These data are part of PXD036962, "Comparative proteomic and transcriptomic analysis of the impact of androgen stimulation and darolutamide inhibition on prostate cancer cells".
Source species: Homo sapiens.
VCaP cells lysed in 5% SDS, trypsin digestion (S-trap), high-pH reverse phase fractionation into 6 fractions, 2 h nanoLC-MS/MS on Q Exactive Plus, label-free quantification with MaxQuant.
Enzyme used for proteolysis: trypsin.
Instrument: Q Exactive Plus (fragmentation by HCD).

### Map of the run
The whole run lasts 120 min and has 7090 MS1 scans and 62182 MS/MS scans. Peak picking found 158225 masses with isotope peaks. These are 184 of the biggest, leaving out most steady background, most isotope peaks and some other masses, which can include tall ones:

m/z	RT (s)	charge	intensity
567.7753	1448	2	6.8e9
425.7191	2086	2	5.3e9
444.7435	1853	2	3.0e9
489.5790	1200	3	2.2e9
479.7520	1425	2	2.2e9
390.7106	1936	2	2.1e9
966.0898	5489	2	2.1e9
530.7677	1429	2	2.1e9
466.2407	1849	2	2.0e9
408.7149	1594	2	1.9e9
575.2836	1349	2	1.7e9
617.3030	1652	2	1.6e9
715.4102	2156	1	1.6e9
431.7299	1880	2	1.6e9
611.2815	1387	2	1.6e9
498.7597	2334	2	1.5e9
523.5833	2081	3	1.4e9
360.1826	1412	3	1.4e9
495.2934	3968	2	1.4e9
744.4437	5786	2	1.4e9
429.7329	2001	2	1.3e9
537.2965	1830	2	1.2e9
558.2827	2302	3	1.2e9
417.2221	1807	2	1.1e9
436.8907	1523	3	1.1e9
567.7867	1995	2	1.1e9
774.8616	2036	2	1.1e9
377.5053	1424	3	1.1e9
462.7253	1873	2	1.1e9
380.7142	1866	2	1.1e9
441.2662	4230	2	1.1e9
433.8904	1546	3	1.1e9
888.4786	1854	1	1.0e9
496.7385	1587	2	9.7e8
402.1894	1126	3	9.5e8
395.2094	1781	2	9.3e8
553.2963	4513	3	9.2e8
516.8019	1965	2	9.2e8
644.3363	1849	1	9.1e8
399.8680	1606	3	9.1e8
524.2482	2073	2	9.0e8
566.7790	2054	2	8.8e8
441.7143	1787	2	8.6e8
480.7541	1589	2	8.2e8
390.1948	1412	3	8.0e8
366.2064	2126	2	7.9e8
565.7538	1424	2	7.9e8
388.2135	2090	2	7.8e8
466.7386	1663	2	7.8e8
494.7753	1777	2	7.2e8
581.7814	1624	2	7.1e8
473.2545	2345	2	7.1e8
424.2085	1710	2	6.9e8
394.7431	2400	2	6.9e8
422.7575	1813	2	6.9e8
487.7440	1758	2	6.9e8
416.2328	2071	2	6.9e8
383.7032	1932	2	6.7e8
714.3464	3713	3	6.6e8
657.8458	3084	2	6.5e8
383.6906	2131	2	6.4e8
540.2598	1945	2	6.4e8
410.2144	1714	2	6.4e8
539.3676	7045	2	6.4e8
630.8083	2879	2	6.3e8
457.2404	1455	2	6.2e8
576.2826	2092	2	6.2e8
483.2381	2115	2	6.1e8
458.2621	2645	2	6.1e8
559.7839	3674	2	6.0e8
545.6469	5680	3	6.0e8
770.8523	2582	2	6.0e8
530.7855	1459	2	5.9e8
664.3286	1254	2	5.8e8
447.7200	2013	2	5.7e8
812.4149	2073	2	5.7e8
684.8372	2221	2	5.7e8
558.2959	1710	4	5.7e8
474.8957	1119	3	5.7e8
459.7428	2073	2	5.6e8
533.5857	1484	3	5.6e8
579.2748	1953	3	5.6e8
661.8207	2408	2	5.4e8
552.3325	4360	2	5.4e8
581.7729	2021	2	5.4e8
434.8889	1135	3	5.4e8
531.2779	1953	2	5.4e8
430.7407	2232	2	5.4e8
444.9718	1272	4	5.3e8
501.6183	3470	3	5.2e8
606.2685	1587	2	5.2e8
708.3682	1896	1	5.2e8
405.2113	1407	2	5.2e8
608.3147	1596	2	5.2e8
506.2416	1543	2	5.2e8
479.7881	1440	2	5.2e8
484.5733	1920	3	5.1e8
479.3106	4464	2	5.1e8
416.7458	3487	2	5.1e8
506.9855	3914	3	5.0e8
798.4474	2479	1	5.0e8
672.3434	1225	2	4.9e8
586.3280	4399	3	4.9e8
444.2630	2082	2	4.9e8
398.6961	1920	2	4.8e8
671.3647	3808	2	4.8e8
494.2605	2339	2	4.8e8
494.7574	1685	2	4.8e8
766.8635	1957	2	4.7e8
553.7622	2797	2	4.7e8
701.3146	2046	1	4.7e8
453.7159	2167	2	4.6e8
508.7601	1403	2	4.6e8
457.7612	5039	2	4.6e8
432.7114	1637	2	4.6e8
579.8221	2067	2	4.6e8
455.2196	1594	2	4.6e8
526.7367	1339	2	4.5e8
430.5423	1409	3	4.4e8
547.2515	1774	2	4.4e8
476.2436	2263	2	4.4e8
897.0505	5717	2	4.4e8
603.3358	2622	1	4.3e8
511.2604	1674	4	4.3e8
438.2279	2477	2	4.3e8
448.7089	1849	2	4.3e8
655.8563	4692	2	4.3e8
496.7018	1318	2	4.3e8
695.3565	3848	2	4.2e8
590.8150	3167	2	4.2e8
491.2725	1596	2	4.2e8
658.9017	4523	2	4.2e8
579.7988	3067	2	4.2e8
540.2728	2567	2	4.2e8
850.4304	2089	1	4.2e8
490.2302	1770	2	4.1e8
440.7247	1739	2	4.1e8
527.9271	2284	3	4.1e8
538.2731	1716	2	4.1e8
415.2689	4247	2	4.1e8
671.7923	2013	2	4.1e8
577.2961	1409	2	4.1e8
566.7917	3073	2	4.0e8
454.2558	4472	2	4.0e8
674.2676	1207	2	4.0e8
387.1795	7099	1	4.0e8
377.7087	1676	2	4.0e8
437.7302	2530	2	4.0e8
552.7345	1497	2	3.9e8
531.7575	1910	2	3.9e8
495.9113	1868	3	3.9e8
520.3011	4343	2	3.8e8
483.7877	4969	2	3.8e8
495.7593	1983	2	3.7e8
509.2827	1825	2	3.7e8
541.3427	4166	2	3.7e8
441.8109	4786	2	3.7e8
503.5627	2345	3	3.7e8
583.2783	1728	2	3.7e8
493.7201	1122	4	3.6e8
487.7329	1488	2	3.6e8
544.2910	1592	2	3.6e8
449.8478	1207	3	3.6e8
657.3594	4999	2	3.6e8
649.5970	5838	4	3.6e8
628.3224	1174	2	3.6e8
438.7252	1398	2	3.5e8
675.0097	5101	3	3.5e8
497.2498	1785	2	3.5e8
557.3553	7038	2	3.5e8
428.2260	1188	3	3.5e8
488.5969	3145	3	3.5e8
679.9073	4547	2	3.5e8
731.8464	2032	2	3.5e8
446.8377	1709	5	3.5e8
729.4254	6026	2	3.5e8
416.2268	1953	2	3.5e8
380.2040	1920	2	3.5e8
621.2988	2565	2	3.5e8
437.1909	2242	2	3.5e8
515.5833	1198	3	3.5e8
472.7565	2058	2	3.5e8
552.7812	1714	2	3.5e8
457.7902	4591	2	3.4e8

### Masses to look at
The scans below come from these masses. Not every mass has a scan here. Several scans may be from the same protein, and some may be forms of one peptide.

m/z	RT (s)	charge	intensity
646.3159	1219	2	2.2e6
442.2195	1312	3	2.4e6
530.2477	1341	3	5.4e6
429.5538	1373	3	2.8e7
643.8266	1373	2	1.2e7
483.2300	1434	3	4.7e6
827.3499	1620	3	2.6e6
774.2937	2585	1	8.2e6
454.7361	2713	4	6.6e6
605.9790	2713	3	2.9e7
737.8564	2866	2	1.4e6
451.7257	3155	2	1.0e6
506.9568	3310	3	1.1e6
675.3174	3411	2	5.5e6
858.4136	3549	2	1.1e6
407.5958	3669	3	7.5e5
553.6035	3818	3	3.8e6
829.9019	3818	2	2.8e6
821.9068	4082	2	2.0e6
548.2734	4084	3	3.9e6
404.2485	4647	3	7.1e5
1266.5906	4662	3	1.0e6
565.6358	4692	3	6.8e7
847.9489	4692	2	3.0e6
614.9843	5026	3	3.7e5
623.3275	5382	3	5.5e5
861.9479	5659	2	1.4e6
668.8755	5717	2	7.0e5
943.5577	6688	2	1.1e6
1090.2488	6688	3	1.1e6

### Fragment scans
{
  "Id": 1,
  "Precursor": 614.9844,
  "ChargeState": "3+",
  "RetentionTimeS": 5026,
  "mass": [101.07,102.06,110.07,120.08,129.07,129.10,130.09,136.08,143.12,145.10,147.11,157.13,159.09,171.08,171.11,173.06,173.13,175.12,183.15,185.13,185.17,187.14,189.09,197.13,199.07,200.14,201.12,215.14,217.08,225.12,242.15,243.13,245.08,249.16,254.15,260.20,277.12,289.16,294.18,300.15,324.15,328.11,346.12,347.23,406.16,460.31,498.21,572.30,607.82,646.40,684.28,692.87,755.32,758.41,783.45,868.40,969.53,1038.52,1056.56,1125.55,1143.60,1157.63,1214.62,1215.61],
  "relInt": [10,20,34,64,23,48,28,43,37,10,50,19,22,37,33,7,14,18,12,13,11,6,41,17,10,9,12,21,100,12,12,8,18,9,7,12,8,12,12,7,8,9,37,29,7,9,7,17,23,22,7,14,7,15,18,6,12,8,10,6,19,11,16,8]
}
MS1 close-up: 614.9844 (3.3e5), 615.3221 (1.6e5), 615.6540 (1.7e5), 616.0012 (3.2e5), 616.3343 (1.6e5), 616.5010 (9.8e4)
Top candidate: TDELGLASSWHWISLK (almost certain, 99%)
Fragment matches:
mz,ion
102.06,E immonium
110.07,H immonium
129.10,y1-H2O
130.09,y1-NH3
143.12,int LG-CO
147.11,y1
157.13,int LA-CO
159.09,W immonium
171.11,int LG
173.13,int IS-CO
185.13,int LA
189.09,a2
199.07,b2-H2O
201.12,int IS
215.14,int EL-CO
217.08,b2
225.12,int EL-H2O
242.15,int GLA
243.13,int EL
245.08,int DE
260.20,y2
300.15,int ELG
324.15,int WH
328.11,b3-H2O
346.12,b3
347.23,y3
460.31,y4
572.30,y9^2+
607.82,y10^2+
646.40,y5
692.87,y12^2+
783.45,y6
969.53,y7
1056.56,y8
1143.60,y9
1214.62,y10

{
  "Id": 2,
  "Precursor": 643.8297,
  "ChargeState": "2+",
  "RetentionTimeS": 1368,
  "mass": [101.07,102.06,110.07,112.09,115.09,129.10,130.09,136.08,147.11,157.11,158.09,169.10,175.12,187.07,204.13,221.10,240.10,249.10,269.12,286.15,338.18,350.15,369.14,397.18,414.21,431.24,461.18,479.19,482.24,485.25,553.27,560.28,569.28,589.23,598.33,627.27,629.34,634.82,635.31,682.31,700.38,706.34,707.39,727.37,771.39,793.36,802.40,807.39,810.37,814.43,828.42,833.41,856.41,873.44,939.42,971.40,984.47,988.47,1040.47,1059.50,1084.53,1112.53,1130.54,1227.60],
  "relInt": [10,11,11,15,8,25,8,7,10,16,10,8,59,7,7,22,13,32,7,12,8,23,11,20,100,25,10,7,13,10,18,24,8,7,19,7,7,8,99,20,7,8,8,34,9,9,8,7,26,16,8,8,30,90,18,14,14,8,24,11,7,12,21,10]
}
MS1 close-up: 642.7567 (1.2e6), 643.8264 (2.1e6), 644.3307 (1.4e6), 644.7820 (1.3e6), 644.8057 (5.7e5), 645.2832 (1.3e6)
Top candidate: RAADALEEQQR (almost certain, 99%)
Fragment matches:
mz,ion
101.07,Q immonium
102.06,E immonium
112.09,R-NH3 immonium
157.11,y1-H2O
158.09,y1-NH3
175.12,y1
187.07,int AD
286.15,y2-NH3
397.18,b4-NH3
414.21,b4
431.24,y3
485.25,b5
560.28,y4
598.33,b6
634.82,precursor-H2O^2+
635.31,precursor-NH3^2+
727.37,b7
802.40,y6
828.42,a8
856.41,b8
873.44,y7
984.47,b9
988.47,y8
1059.50,y9
1084.53,a10
1112.53,b10
1130.54,y10

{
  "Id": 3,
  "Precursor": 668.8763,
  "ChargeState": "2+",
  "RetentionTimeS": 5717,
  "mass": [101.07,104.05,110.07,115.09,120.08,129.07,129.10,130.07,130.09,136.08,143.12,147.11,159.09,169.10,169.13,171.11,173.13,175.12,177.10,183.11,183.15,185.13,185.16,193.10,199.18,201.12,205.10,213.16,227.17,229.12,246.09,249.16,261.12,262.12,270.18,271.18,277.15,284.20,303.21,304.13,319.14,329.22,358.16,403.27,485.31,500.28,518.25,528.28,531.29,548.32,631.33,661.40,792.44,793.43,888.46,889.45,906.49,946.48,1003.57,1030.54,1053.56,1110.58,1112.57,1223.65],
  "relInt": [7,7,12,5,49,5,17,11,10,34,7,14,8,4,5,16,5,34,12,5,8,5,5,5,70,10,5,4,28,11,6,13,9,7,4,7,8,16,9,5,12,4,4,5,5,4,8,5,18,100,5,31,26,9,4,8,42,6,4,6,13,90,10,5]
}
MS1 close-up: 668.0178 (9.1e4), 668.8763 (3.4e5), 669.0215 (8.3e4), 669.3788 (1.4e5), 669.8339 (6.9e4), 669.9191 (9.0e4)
Top candidate: LLGFNMIPYLR (almost certain, 99%)
Fragment matches:
mz,ion
104.05,M immonium
120.08,F immonium
136.08,Y immonium
143.12,int LG-CO
171.11,int LG
175.12,y1
177.10,int GF-CO
199.18,a2
205.10,int GF
227.17,b2
246.09,int NM
249.16,int YL-CO
261.12,int PY
262.12,int FN
271.18,y2-NH3
277.15,int YL
284.20,b3
319.14,int GFN
528.28,b5-NH3
531.29,y4-NH3
548.32,y4
661.40,y5
792.44,y6
889.45,y7-NH3
906.49,y7
1053.56,y8
1110.58,y9
1223.65,y10

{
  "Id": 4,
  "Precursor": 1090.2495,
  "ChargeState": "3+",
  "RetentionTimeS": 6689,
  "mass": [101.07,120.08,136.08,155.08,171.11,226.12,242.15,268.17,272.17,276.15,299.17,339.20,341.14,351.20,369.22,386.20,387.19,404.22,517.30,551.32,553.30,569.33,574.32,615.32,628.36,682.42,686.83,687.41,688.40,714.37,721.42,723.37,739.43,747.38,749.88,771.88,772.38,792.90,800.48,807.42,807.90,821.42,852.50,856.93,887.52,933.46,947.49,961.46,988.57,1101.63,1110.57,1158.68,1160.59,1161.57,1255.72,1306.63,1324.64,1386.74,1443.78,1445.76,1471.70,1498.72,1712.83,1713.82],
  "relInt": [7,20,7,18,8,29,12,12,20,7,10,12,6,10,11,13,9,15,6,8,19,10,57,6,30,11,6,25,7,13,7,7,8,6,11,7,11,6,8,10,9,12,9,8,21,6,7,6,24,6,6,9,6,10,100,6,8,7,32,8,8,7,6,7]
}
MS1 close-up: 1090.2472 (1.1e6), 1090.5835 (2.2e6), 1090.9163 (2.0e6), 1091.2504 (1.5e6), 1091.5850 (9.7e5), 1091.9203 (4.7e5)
Top candidate: VDPQLVDGHLSYFLGAIGMPGLTSLIGIQEK (almost certain, 99%)
Fragment matches:
mz,ion
101.07,Q immonium
120.08,F immonium
136.08,Y immonium
155.08,int PG
171.11,int LG
226.12,int PQ
242.15,int QL
268.17,int PGL
276.15,y2
299.17,int GIQ
339.20,int PQL
341.14,int DPQ
369.22,int PGLT
386.20,y3-H2O
387.19,y3-NH3
404.22,y3
517.30,y4
553.30,b5
569.33,int PGLTSL
574.32,y5
628.36,y12^2+
687.41,y6
792.90,b14^2+
800.48,y7
821.42,b15^2+
856.93,b16^2+
887.52,y8
933.46,b18-NH3^2+
961.46,b9
988.57,y9
1101.63,y10
1158.68,y11
1161.57,b11
1255.72,y12
1306.63,b12-H2O
1324.64,b12
1386.74,y13
1443.78,y14
1471.70,b13
1712.83,b16

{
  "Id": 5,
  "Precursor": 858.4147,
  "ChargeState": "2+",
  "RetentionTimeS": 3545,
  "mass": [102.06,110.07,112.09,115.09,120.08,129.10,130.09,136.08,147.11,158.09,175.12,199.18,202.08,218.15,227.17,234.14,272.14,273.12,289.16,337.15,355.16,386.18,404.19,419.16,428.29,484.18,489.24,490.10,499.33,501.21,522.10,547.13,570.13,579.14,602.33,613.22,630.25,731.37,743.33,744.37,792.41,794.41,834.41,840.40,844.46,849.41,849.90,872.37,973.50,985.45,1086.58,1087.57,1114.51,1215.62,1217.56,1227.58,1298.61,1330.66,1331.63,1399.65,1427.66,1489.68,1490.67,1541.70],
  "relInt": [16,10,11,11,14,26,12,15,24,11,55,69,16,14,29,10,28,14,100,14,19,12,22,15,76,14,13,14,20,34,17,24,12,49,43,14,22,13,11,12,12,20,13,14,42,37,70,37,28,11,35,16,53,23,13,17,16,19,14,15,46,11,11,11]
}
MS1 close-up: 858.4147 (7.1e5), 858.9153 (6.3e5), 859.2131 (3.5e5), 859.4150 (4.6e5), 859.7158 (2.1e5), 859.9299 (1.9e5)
Top candidate: [Formyl]-SNRDELELELAENR (more likely than not, 75%); or something else (less likely, 25%)
Fragment matches:
mz,ion
102.06,E immonium
112.09,R-NH3 immonium
158.09,y1-NH3
175.12,y1
202.08,a2
272.14,y2-NH3
289.16,y2
386.18,b3
484.18,b4-NH3
489.24,y4
501.21,b4
602.33,y5
613.22,b5-NH3
630.25,b5
731.37,y6
743.33,b6
844.46,y7
849.41,precursor-H2O^2+
849.90,precursor-NH3^2+
872.37,b7
973.50,y8
985.45,b8
1086.58,y9
1114.51,b9
1215.62,y10
1227.58,b10
1298.61,b11
1330.66,y11
1427.66,b12
1541.70,b13

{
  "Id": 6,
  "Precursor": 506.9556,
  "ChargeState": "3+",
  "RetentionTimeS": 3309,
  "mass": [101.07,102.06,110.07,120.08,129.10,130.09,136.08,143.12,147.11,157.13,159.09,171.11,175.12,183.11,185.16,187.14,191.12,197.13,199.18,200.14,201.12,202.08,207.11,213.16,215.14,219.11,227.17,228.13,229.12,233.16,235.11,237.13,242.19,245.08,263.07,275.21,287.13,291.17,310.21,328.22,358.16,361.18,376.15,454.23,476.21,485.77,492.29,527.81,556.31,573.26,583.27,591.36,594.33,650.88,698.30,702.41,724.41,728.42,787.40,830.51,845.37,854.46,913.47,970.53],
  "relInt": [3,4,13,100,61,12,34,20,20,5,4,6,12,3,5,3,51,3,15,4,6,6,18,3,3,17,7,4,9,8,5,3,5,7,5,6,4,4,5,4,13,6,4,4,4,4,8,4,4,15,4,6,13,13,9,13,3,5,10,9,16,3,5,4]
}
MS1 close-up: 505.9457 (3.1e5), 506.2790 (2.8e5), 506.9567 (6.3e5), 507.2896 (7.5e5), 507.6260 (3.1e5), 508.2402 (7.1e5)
Top candidate: AFLDELKAENIKK (almost certain, 99%)
Fragment matches:
mz,ion
102.06,E immonium
120.08,F immonium
129.10,y1-H2O
130.09,y1-NH3
147.11,y1
191.12,a2
219.11,b2
275.21,y2
358.16,int LDE
527.81,y9-H2O^2+
594.33,y10^2+
650.88,y11^2+
702.41,y6
724.41,y12^2+
830.51,y7

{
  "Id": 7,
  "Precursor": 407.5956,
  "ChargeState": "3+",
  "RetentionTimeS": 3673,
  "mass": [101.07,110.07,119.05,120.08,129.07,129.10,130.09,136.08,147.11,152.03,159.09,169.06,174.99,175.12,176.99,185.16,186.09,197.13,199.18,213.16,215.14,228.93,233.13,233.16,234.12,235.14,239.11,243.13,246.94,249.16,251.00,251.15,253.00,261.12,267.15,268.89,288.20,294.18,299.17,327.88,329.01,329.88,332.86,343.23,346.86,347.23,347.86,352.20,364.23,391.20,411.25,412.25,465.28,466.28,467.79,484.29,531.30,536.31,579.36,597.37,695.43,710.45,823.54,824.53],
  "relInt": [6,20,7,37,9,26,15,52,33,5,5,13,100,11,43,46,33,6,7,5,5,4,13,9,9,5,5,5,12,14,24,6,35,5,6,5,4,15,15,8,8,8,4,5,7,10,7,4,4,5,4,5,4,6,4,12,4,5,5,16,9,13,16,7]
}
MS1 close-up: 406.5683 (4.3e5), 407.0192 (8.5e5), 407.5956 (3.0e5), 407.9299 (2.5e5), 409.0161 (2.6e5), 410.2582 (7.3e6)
Top candidate: VIGQLLLHTVK (almost certain, 99%)
Fragment matches:
mz,ion
101.07,Q immonium
110.07,H immonium
129.10,y1-H2O
130.09,y1-NH3
147.11,y1
185.16,a2
213.16,b2
299.17,int IGQ
347.23,y3
352.20,int LHT
364.23,int LLH
465.28,int LLHT
466.28,y4-H2O
467.79,y8-NH3^2+
484.29,y4
579.36,y5-H2O
597.37,y5
710.45,y6
823.54,y7

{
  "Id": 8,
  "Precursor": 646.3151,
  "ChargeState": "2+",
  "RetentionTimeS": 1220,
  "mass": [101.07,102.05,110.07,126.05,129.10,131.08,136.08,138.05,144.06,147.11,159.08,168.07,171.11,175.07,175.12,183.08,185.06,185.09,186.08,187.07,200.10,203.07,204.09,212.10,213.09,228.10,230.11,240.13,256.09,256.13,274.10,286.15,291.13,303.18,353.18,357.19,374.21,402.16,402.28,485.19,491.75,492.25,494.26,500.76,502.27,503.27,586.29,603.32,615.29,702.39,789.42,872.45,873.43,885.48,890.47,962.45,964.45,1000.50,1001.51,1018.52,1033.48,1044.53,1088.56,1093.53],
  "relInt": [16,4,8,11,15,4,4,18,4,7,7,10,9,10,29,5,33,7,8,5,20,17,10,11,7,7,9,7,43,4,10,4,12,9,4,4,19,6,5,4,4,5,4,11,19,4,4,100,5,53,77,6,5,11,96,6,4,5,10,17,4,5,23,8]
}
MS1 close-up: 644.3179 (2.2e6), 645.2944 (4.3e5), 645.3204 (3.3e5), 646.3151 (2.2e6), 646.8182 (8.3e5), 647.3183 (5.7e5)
Top candidate: DSAQTSVTQAQR (almost certain, 99%)
Fragment matches:
mz,ion
101.07,Q immonium
131.08,int SA-CO
159.08,int SA
175.07,a2
175.12,y1
185.06,b2-H2O
200.10,int AQ
203.07,b2
212.10,int QT-H2O
230.11,int QT
256.09,b3-H2O
274.10,b3
286.15,y2-NH3
303.18,y2
357.19,y3-NH3
374.21,y3
402.16,b4
485.19,b5-H2O
500.76,y9-H2O^2+
502.27,y4
586.29,y5-NH3
603.32,y5
702.39,y6
789.42,y7
890.47,y8
1001.51,y9-NH3
1018.52,y9

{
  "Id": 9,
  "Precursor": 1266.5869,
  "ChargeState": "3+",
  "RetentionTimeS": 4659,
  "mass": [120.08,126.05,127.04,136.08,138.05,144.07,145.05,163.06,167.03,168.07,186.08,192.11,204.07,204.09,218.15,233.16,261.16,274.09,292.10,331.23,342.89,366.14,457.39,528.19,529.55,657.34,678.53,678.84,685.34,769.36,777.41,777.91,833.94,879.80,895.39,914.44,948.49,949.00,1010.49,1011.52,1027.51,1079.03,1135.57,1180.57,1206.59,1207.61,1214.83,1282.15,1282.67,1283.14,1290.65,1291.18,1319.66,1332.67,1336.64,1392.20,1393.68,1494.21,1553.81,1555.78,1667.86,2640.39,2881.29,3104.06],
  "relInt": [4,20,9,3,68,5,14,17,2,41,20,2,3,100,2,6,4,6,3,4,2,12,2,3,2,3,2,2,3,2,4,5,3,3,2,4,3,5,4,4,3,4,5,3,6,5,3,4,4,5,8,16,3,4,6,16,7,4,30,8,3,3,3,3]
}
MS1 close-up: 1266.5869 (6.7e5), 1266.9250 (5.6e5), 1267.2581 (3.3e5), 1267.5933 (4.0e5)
Top candidate: FLYN[Glycan:HexNAc2Hex5]FTQIPHLAGTEQNFQLAK isolated at M+1 (highly likely, 90%)
Fragment matches:
mz,ion
120.08,F immonium
136.08,Y immonium
138.05,ox HexNAc fragment
144.07,ox HexNAc fragment
168.07,ox HexNAc-2H2O
186.08,ox HexNAc-H2O
204.09,ox HexNAc
218.15,y2
233.16,a2
261.16,b2
331.23,y3
366.14,ox HexHexNAc
528.19,ox Hex2HexNAc
657.34,a5
685.34,b5
769.36,b6-NH3
777.41,y14^2+
777.91,y14^2+ iso1
833.94,y15^2+
914.44,b7
948.49,y17^2+
1010.49,b8-NH3
1027.51,b8
1135.57,y10
1206.59,y11
1290.65,Y0^2+
1392.20,Y1^2+
1553.81,y14

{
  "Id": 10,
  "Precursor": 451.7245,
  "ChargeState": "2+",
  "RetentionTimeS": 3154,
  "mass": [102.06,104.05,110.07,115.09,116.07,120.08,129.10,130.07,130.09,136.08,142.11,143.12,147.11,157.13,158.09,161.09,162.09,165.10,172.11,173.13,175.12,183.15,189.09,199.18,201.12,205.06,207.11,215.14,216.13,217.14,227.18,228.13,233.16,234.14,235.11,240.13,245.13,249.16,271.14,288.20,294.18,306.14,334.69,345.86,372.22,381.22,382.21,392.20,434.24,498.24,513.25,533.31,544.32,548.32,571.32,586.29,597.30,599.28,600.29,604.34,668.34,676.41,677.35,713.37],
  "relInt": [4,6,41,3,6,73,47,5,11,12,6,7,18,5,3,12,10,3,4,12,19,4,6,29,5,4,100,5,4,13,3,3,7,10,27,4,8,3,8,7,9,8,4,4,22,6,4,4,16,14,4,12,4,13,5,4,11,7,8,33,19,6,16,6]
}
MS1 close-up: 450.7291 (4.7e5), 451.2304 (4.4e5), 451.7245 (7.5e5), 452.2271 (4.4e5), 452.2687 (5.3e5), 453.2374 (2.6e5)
Top candidate: SFAVGM[Oxidation]FK (almost certain, 99%)
Fragment matches:
mz,ion
104.05,M immonium
120.08,F immonium
129.10,y1-H2O
130.09,y1-NH3
147.11,y1
207.11,a2
228.13,int AVG
235.11,b2
294.18,y2
306.14,b3
434.24,y4-CH4SO
498.24,y4
533.31,y5-CH4SO
597.30,y5
604.34,y6-CH4SO
668.34,y6

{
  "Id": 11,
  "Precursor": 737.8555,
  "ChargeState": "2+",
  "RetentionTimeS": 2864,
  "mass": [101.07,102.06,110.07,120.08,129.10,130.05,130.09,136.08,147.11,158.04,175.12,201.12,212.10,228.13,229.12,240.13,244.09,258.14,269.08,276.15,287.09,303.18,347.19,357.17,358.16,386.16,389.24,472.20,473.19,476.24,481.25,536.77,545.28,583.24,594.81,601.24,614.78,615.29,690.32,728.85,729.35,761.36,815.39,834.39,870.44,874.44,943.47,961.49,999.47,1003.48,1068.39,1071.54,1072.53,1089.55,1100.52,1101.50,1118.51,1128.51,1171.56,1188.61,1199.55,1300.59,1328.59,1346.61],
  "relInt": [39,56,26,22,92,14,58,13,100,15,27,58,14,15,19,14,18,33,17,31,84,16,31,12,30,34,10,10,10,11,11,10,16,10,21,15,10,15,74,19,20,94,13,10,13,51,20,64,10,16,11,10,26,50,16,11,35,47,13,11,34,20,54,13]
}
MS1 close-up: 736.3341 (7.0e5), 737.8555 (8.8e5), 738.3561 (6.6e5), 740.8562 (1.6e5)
Top candidate: [Formyl]-EEVQSLREEAEK (highly likely, 90%)
Fragment matches:
mz,ion
101.07,Q immonium
102.06,E immonium
129.10,y1-H2O
130.05,a1
130.09,y1-NH3
147.11,y1
158.04,b1
201.12,int SL
228.13,int VQ
229.12,int EV
258.14,y2-H2O
269.08,b2-H2O
276.15,y2
287.09,b2
347.19,y3
357.17,int EVQ
358.16,a3
386.16,b3
476.24,y4
481.25,y8^2+
536.77,y9-NH3^2+
545.28,y9^2+
583.24,b5-H2O
594.81,y10^2+
601.24,b5
728.85,precursor-H2O^2+
729.35,precursor-NH3^2+
961.49,y8
999.47,b8
1071.54,y9-H2O
1072.53,y9-NH3
1089.55,y9
1100.52,a9
1128.51,b9
1171.56,a10
1188.61,y10
1199.55,b10
1328.59,b11

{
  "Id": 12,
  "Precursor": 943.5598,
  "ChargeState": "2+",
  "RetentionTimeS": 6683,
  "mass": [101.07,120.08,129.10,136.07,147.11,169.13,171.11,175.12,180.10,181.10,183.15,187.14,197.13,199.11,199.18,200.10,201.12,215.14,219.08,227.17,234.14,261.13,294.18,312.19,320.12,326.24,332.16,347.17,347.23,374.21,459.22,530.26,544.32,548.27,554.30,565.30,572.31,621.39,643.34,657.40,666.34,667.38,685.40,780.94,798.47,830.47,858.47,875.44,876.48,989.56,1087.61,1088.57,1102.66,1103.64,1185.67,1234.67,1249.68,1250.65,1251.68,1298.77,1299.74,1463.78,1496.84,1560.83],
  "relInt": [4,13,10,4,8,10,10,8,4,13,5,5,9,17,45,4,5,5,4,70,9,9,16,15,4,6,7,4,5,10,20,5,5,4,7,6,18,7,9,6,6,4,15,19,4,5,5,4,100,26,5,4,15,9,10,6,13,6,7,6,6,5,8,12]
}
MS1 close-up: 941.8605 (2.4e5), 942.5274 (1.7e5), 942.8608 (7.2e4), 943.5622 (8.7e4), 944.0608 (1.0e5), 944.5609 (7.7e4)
Top candidate: LIVPTIM[Oxidation]LLPLTW[Dioxidation]LSK (highly likely, 90%)
Fragment matches:
mz,ion
129.10,y1-H2O
147.11,y1
169.13,int VP-CO
171.11,int PT-CO
181.10,int PT-H2O
187.14,int TI-CO
197.13,int VP
199.11,int PT
199.18,a2
201.12,int LS
215.14,int TI
227.17,b2
234.14,y2
261.13,int IM[Oxidation]
294.18,int PTI-H2O
312.19,int PTI
320.12,int TW[Dioxidation]
326.24,b3
332.16,int W[Dioxidation]L
347.23,y3
374.21,int IM[Oxidation]L
459.22,int PTIM[Oxidation]
530.26,int PLTW[Dioxidation]
548.27,y4-NH3
565.30,y4
572.31,int PTIM[Oxidation]L
643.34,int PLTW[Dioxidation]L
666.34,y5
685.40,int PTIM[Oxidation]LL
780.94,y13^2+
798.47,y14-CH4SO^2+
830.47,y14^2+
858.47,y7-H2O
876.48,y7
989.56,y8
1102.66,y9
1249.68,y10
1298.77,y11-CH4SO

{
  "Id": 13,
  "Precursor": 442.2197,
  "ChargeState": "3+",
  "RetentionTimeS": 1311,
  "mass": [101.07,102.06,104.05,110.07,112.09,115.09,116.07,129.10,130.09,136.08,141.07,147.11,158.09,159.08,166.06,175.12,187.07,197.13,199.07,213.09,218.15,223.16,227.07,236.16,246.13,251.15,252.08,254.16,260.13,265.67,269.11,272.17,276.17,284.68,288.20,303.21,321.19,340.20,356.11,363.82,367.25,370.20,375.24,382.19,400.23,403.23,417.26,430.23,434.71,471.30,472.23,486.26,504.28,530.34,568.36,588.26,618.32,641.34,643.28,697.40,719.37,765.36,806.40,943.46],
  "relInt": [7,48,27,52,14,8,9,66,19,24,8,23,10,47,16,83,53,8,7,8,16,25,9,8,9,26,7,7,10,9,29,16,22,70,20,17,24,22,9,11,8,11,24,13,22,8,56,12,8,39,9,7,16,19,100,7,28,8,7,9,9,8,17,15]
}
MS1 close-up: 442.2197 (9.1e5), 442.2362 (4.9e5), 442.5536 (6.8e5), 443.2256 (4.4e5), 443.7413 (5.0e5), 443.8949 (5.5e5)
Top candidate: MHIHSTNEVTR (almost certain, 99%)
Fragment matches:
mz,ion
102.06,E immonium
104.05,M immonium
110.07,H immonium
112.09,R-NH3 immonium
158.09,y1-NH3
175.12,y1
260.13,b4^2+
269.11,b2
276.17,y2
375.24,y3
382.19,b3
472.23,y8^2+
486.26,y4-H2O
504.28,y4
618.32,y5
719.37,y6
806.40,y7
943.46,y8

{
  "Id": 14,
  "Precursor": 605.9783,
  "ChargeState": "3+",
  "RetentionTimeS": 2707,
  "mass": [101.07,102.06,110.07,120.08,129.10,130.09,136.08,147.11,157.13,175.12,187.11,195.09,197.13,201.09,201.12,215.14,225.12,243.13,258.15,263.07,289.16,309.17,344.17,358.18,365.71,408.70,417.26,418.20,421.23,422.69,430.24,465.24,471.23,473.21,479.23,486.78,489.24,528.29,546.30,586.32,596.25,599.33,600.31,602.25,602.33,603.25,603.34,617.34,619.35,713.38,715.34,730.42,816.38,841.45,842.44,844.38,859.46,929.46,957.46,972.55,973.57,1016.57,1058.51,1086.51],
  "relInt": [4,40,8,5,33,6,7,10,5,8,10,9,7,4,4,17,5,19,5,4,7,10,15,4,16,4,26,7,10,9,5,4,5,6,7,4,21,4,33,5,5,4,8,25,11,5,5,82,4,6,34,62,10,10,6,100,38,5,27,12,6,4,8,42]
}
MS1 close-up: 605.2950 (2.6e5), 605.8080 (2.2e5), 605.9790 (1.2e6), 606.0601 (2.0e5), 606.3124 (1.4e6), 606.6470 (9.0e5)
Top candidate: SNRDELELELAENRK (almost certain, 99%)
Fragment matches:
mz,ion
102.06,E immonium
129.10,y1-H2O
130.09,y1-NH3
147.11,y1
201.09,int AE
215.14,int EL-CO
225.12,int EL-H2O
243.13,int EL
309.17,y5^2+
358.18,b6^2+
365.71,y6^2+
417.26,y3
421.23,y7-H2O^2+
422.69,b7^2+
430.24,y7^2+
471.23,int AENR
473.21,b4
479.23,b8^2+
486.78,y8^2+
528.29,y4-H2O
546.30,y4
599.33,y5-H2O
602.25,b5
617.34,y5
715.34,b6
730.42,y6
816.38,a7
841.45,y7-H2O
844.38,b7
859.46,y7
929.46,a8
957.46,b8
972.55,y8
1058.51,a9
1086.51,b9

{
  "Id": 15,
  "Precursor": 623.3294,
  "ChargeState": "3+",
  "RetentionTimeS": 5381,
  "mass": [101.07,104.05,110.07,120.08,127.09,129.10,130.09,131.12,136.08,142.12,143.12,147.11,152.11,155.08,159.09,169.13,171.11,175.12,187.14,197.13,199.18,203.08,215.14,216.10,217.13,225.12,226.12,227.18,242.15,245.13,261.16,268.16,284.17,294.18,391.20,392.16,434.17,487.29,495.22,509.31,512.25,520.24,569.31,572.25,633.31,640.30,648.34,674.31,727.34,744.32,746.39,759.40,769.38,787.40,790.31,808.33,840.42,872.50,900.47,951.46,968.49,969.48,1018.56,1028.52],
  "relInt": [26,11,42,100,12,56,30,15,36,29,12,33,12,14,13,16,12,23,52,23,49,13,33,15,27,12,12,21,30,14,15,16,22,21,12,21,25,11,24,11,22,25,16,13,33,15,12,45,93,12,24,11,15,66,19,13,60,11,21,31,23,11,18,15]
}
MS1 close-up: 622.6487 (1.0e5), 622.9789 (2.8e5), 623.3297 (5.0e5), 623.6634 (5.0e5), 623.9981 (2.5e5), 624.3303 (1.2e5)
Top candidate: DKFEPGILQLSQW[Dioxidation]FK (highly likely, 90%)
Fragment matches:
mz,ion
101.07,Q immonium
120.08,F immonium
127.09,int PG-CO
129.10,y1-H2O
130.09,y1-NH3
143.12,int GI-CO
147.11,y1
155.08,int PG
159.09,W immonium
171.11,int GI
199.18,int IL-CO
216.10,int SQ
226.12,b2-H2O
227.18,int IL
242.15,int LQ
268.16,int PGI
294.18,y2
391.20,b3
434.17,int SQW[Dioxidation]
495.22,y3-NH3
509.31,int PGILQ
512.25,y3
520.24,b4
640.30,y4
674.31,b6
727.34,y5
759.40,a7
769.38,b7-H2O
787.40,b7
840.42,y6
900.47,b8
951.46,y7-NH3
968.49,y7

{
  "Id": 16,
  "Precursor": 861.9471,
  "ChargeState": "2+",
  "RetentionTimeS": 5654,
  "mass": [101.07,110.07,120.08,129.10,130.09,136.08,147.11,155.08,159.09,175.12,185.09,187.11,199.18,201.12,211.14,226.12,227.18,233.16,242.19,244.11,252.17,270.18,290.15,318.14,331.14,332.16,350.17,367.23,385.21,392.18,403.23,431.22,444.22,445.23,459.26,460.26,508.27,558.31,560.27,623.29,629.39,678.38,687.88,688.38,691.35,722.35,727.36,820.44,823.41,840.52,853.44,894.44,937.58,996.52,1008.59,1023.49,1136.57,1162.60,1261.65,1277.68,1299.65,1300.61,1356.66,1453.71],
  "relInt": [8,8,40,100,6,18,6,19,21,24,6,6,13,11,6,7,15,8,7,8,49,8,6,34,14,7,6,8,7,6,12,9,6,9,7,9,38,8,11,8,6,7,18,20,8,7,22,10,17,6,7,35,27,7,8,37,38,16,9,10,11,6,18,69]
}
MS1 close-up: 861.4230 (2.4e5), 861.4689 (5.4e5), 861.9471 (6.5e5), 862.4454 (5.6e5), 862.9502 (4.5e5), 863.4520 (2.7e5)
Top candidate: [Formyl]-LKPGYLEATVDWFR (highly likely, 85%); or LK[Formyl]PGYLEATVDWFR (less likely, 5%)
Fragment matches for the leading candidate:
mz,ion
120.08,F immonium
136.08,Y immonium
155.08,int PG
159.09,W immonium
175.12,y1
201.12,int TV
242.19,a2
252.17,b2-H2O
270.18,b2
318.14,int PGY
367.23,b3
508.27,y3
560.27,int PGYLE
623.29,y4
722.35,y5
727.36,y12^2+
823.41,y6
853.44,precursor-NH3^2+
894.44,y7
1023.49,y8
1136.57,y9
1356.66,y11
1453.71,y12

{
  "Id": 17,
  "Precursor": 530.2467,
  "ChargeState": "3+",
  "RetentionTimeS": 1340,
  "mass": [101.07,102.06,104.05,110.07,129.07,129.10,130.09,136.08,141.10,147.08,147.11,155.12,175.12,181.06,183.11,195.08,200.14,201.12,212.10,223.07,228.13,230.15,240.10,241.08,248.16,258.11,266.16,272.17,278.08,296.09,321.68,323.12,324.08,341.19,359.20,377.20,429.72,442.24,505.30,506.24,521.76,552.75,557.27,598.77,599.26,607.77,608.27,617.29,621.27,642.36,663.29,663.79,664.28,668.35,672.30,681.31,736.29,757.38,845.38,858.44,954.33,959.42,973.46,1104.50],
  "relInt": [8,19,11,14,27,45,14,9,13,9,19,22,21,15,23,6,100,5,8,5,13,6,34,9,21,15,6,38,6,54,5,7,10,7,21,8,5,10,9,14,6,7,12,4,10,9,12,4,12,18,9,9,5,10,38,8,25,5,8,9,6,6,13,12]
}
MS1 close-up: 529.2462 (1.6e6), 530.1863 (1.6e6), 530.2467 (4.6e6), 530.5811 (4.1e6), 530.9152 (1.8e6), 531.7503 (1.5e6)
Top candidate: NIEQMDTDHKETK (almost certain, 99%)
Fragment matches:
mz,ion
101.07,Q immonium
102.06,E immonium
104.05,M immonium
110.07,H immonium
129.10,y1-H2O
130.09,y1-NH3
147.11,y1
200.14,a2
228.13,b2
230.15,y2-H2O
248.16,y2
321.68,y5^2+
377.20,y3
429.72,y7^2+
505.30,y4
552.75,y9^2+
607.77,y10-H2O^2+
608.27,y10-NH3^2+
642.36,y5
672.30,y11-H2O^2+
681.31,y11^2+
757.38,y6
858.44,y7
973.46,y8
1104.50,y9

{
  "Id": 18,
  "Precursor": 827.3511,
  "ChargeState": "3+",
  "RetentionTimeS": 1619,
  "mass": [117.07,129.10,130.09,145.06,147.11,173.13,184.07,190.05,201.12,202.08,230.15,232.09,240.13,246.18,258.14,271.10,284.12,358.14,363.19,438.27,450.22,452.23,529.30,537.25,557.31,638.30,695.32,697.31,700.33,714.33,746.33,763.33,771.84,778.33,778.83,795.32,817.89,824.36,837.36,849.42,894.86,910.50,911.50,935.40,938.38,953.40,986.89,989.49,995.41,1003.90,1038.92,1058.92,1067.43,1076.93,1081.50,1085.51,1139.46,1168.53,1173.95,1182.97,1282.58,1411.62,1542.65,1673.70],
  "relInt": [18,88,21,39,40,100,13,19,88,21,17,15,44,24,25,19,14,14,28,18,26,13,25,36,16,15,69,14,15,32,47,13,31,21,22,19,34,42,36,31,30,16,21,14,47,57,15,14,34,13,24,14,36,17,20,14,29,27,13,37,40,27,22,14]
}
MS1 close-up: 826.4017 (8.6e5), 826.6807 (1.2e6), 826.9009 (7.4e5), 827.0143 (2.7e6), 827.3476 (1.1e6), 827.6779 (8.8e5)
Top candidate: not identified

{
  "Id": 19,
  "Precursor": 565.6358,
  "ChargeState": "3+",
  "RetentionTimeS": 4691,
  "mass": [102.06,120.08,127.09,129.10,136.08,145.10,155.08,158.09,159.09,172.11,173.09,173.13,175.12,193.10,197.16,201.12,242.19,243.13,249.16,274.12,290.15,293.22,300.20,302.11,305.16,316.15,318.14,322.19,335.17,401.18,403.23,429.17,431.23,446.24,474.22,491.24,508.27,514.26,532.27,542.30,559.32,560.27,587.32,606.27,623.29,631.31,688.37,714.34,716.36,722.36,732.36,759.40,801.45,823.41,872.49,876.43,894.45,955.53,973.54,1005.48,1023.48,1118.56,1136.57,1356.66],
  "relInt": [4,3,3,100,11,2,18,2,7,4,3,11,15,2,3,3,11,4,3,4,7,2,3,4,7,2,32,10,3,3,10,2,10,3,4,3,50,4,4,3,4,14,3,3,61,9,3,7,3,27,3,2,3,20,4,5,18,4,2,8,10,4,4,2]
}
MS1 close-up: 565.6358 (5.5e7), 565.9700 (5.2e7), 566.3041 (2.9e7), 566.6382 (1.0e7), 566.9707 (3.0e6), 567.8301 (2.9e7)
Relative to scan 16, the neutral mass is about 27.99 Da lighter. The peaks in common include that scan's y3, y4, y5, y6, y7, y8, y9 and y11. Moved by the same mass: scan 16's b2 to 242.19.
Top candidate: LKPGYLEATVDWFR (almost certain, 98%)
Fragment matches:
mz,ion
102.06,E immonium
120.08,F immonium
127.09,int PG-CO
136.08,Y immonium
145.10,int AT-CO
155.08,int PG
158.09,y1-NH3
159.09,W immonium
173.09,int AT
173.13,int TV-CO
175.12,y1
201.12,int TV
242.19,b2
243.13,int LE
274.12,int DW-CO
302.11,int DW
305.16,y2-NH3
316.15,int TVD
318.14,int PGY
322.19,y2
401.18,int VDW
431.23,int PGYL
446.24,int KPGY
491.24,y3-NH3
508.27,y3
542.30,b5-NH3
559.32,b5
560.27,int PGYLE
606.27,y4-NH3
623.29,y4
631.31,int PGYLEA
722.36,y5
801.45,b7
823.41,y6
872.49,b8
876.43,y7-H2O
894.45,y7
955.53,b9-H2O
973.54,b9
1005.48,y8-H2O
1023.48,y8
1118.56,y9-H2O
1136.57,y9
1356.66,y11

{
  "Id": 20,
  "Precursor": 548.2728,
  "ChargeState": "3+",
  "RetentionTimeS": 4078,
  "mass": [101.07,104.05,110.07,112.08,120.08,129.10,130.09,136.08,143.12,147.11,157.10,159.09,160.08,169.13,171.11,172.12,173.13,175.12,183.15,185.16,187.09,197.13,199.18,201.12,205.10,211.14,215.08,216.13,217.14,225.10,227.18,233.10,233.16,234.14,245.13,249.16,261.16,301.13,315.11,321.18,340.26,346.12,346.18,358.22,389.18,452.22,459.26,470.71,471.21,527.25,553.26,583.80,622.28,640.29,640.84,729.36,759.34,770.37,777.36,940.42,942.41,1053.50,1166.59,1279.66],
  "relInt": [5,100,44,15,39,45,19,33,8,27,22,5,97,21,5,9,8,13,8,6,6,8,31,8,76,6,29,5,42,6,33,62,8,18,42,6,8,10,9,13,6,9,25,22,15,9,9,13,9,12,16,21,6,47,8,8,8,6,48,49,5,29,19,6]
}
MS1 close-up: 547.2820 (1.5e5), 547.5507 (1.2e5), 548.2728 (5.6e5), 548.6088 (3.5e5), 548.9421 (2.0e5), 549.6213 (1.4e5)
Top candidate: MTMLLLYHSTMSSK (almost certain, 99%)
Fragment matches:
mz,ion
104.05,M immonium
110.07,H immonium
129.10,y1-H2O
130.09,y1-NH3
136.08,Y immonium
147.11,y1
199.18,int LL-CO
205.10,a2
215.08,b2-H2O
216.13,y2-H2O
217.14,int ML-CO
225.10,int HS
227.18,int LL
233.10,b2
234.14,y2
245.13,int ML
301.13,int YH
321.18,y3
340.26,int LLL
346.12,b3-H2O
346.18,int TML
358.22,int MLL
389.18,y7^2+
452.22,y4
459.26,int TMLL
470.71,y8^2+
527.25,y9^2+
553.26,y5
583.80,y10^2+
622.28,y6-H2O
640.29,y6
759.34,y7-H2O
777.36,y7
940.42,y8
1053.50,y9
1166.59,y10
1279.66,y11

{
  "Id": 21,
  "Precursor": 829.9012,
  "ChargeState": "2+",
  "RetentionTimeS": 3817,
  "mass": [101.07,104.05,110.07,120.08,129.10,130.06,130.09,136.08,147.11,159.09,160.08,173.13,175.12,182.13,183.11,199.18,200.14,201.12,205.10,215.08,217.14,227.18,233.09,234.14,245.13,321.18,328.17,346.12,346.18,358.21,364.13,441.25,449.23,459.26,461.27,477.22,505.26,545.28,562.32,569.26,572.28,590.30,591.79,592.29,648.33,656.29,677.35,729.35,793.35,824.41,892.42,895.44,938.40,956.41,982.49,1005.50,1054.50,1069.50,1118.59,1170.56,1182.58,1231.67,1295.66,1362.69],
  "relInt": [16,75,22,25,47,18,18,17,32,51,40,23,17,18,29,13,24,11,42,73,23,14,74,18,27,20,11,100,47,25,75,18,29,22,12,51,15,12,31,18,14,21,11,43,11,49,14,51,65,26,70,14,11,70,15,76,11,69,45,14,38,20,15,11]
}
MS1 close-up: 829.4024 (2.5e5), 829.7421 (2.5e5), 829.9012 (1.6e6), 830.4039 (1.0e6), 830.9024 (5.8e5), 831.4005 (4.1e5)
Against scan 20, this peptide measures about 15.99 Da heavier. The peaks in common include scan 20's b2, y1, y2 and y3. Moved by the same mass: scan 20's y5 to 569.26, y6 to 656.29, y7 to 793.35, y8 to 956.41, y9 to 1069.50.
Top candidate: MTMLLLYHSTM[Oxidation]SSK (almost certain, 99%)
Fragment matches:
mz,ion
104.05,M immonium
110.07,H immonium
129.10,y1-H2O
130.09,y1-NH3
136.08,Y immonium
147.11,y1
199.18,int LL-CO
205.10,a2
215.08,b2-H2O
217.14,int ML-CO
227.18,int LL
233.09,b2
234.14,y2
245.13,int ML
321.18,y3
328.17,int TML-H2O
346.12,b3-H2O
346.18,int TML
358.21,int MLL
364.13,b3
449.23,a4
459.26,int TMLL
477.22,b4
505.26,y5-CH4SO
569.26,y5
590.30,b5
591.79,y10^2+
592.29,y6-CH4SO
648.33,y11^2+
656.29,y6
729.35,y7-CH4SO
793.35,y7
892.42,y8-CH4SO
938.40,y8-H2O
956.41,y8
1005.50,y9-CH4SO
1069.50,y9
1118.59,y10-CH4SO
1182.58,y10
1231.67,y11-CH4SO
1295.66,y11

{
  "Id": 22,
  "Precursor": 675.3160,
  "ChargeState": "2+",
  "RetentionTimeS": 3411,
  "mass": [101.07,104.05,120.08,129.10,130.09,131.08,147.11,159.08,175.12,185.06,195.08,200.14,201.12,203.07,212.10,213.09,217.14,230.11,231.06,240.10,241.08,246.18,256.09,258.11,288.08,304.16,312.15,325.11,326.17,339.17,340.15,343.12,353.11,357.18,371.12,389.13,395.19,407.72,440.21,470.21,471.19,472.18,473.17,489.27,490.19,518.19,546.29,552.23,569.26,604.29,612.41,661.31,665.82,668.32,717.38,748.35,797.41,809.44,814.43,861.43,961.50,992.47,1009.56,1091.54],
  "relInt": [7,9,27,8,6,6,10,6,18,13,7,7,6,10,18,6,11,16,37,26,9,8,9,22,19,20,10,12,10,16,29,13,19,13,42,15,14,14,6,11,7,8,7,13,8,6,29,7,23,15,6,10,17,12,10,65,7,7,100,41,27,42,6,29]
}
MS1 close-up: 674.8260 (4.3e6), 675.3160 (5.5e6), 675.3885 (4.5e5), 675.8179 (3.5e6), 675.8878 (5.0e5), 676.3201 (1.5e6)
Top candidate: DDGTFPLDNEVK (almost certain, 99%)
Fragment matches:
mz,ion
120.08,F immonium
129.10,y1-H2O
130.09,y1-NH3
147.11,y1
203.07,a2
231.06,b2
246.18,y2
288.08,b3
326.17,int PLD
371.12,b4-H2O
389.13,b4
407.72,y7^2+
440.21,int PLDN
489.27,y4
518.19,b5-H2O
569.26,int PLDNE
604.29,y5
668.32,int PLDNEV
717.38,y6
797.41,y7-NH3
814.43,y7
961.50,y8
Probable co-eluting peptide: QEVMISDLEER (2+), giving y1 175.12, b2 258.11, y2 304.16, b3 357.18, y4 546.29, y5 661.31, y6 748.35, y7 861.43, y8 992.47, y9 1091.54

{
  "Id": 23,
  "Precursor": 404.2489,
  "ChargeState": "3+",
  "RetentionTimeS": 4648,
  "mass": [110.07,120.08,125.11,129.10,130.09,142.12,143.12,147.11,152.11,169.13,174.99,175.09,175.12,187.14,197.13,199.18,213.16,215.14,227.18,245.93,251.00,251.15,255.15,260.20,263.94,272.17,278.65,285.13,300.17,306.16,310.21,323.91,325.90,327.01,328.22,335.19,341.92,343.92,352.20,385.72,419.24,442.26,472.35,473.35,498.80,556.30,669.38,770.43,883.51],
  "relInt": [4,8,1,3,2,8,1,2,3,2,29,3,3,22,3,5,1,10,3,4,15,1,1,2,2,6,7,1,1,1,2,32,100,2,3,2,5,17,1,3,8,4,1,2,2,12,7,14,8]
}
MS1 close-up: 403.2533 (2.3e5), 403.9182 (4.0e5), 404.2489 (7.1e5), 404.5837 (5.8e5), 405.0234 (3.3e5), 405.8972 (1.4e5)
Top candidate: LTLLTLHFPR (almost certain, 99%)
Fragment matches:
mz,ion
110.07,H immonium
120.08,F immonium
175.12,y1
187.14,a2
197.13,b2-H2O
215.14,b2
255.15,y2-NH3
272.17,y2
278.65,y4^2+
310.21,b3-H2O
328.22,b3
335.19,y5^2+
352.20,int TLH
385.72,y6^2+
419.24,y3
442.26,y7^2+
498.80,y8^2+
556.30,y4
669.38,y5
770.43,y6
883.51,y7

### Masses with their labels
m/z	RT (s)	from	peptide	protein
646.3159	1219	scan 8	DSAQTSVTQAQR	NUMA1
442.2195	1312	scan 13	MHIHSTNEVTR	FOLH1 (or a close relative)
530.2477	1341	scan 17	NIEQMDTDHKETK	TRIP11
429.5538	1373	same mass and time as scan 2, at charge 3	RAADALEEQQR	NUMA1
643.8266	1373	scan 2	RAADALEEQQR	NUMA1
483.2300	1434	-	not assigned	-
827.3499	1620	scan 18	not assigned	-
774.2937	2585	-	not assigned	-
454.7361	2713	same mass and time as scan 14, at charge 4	SNRDELELELAENRK	NUMA1
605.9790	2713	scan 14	SNRDELELELAENRK	NUMA1
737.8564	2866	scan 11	[Formyl]-EEVQSLREEAEK	NUMA1
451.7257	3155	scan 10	SFAVGM[Oxidation]FK	ACADVL
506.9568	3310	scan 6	AFLDELKAENIKK	FOLH1
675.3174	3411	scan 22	DDGTFPLDNEVK	DEPTOR
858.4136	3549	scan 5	[Formyl]-SNRDELELELAENR (uncertain)	NUMA1, if the peptide is right
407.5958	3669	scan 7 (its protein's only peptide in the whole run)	VIGQLLLHTVK	RNF149 (rests on one peptide)
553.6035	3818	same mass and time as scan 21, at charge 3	MTMLLLYHSTM[Oxidation]SSK	NUMA1
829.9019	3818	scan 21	MTMLLLYHSTM[Oxidation]SSK	NUMA1
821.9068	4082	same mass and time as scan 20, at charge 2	MTMLLLYHSTMSSK	NUMA1
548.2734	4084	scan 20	MTMLLLYHSTMSSK	NUMA1
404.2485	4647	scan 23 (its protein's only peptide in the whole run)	LTLLTLHFPR	ERCC4 (rests on one peptide)
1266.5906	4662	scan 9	FLYN[Glycan:HexNAc2Hex5]FTQIPHLAGTEQNFQLAK isolated at M+1	FOLH1
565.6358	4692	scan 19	LKPGYLEATVDWFR	PPA1
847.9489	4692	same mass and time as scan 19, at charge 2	LKPGYLEATVDWFR	PPA1
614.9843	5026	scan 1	TDELGLASSWHWISLK	KNTC1
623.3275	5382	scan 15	DKFEPGILQLSQW[Dioxidation]FK	PTGR2
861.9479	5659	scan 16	[Formyl]-LKPGYLEATVDWFR (site uncertain)	PPA1
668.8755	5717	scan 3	LLGFNMIPYLR	KNTC1
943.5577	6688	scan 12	LIVPTIM[Oxidation]LLPLTW[Dioxidation]LSK	MT-ND4
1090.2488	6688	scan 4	VDPQLVDGHLSYFLGAIGMPGLTSLIGIQEK	PTGR2

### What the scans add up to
- Scans 1 and 3: 2 peptides of Kinetochore-associated protein 1 (KNTC1, P50748). These scans cover residues 659-674 and 1986-1996 of its 2209 residues.
- Scans 2, 8, 11, 14, 20 and 21: 5 peptides of Nuclear mitotic apparatus protein 1 (NUMA1, Q14980). These scans cover residues 98-111, 228-242, 632-643, 724-734 and 1292-1303 of its 2115 residues. Scan 5 may belong here too.
- Scans 4 and 15: 2 peptides of Prostaglandin reductase 2 (PTGR2, Q8N8N7). These scans cover residues 117-147 and 294-308 of its 351 residues.
- Scans 6, 9 and 13: 3 peptides of Glutamate carboxypeptidase 2 (FOLH1, Q04609). These scans cover residues 60-94 and 344-354 of its 750 residues. 1 of the peptides could also come from a close relative.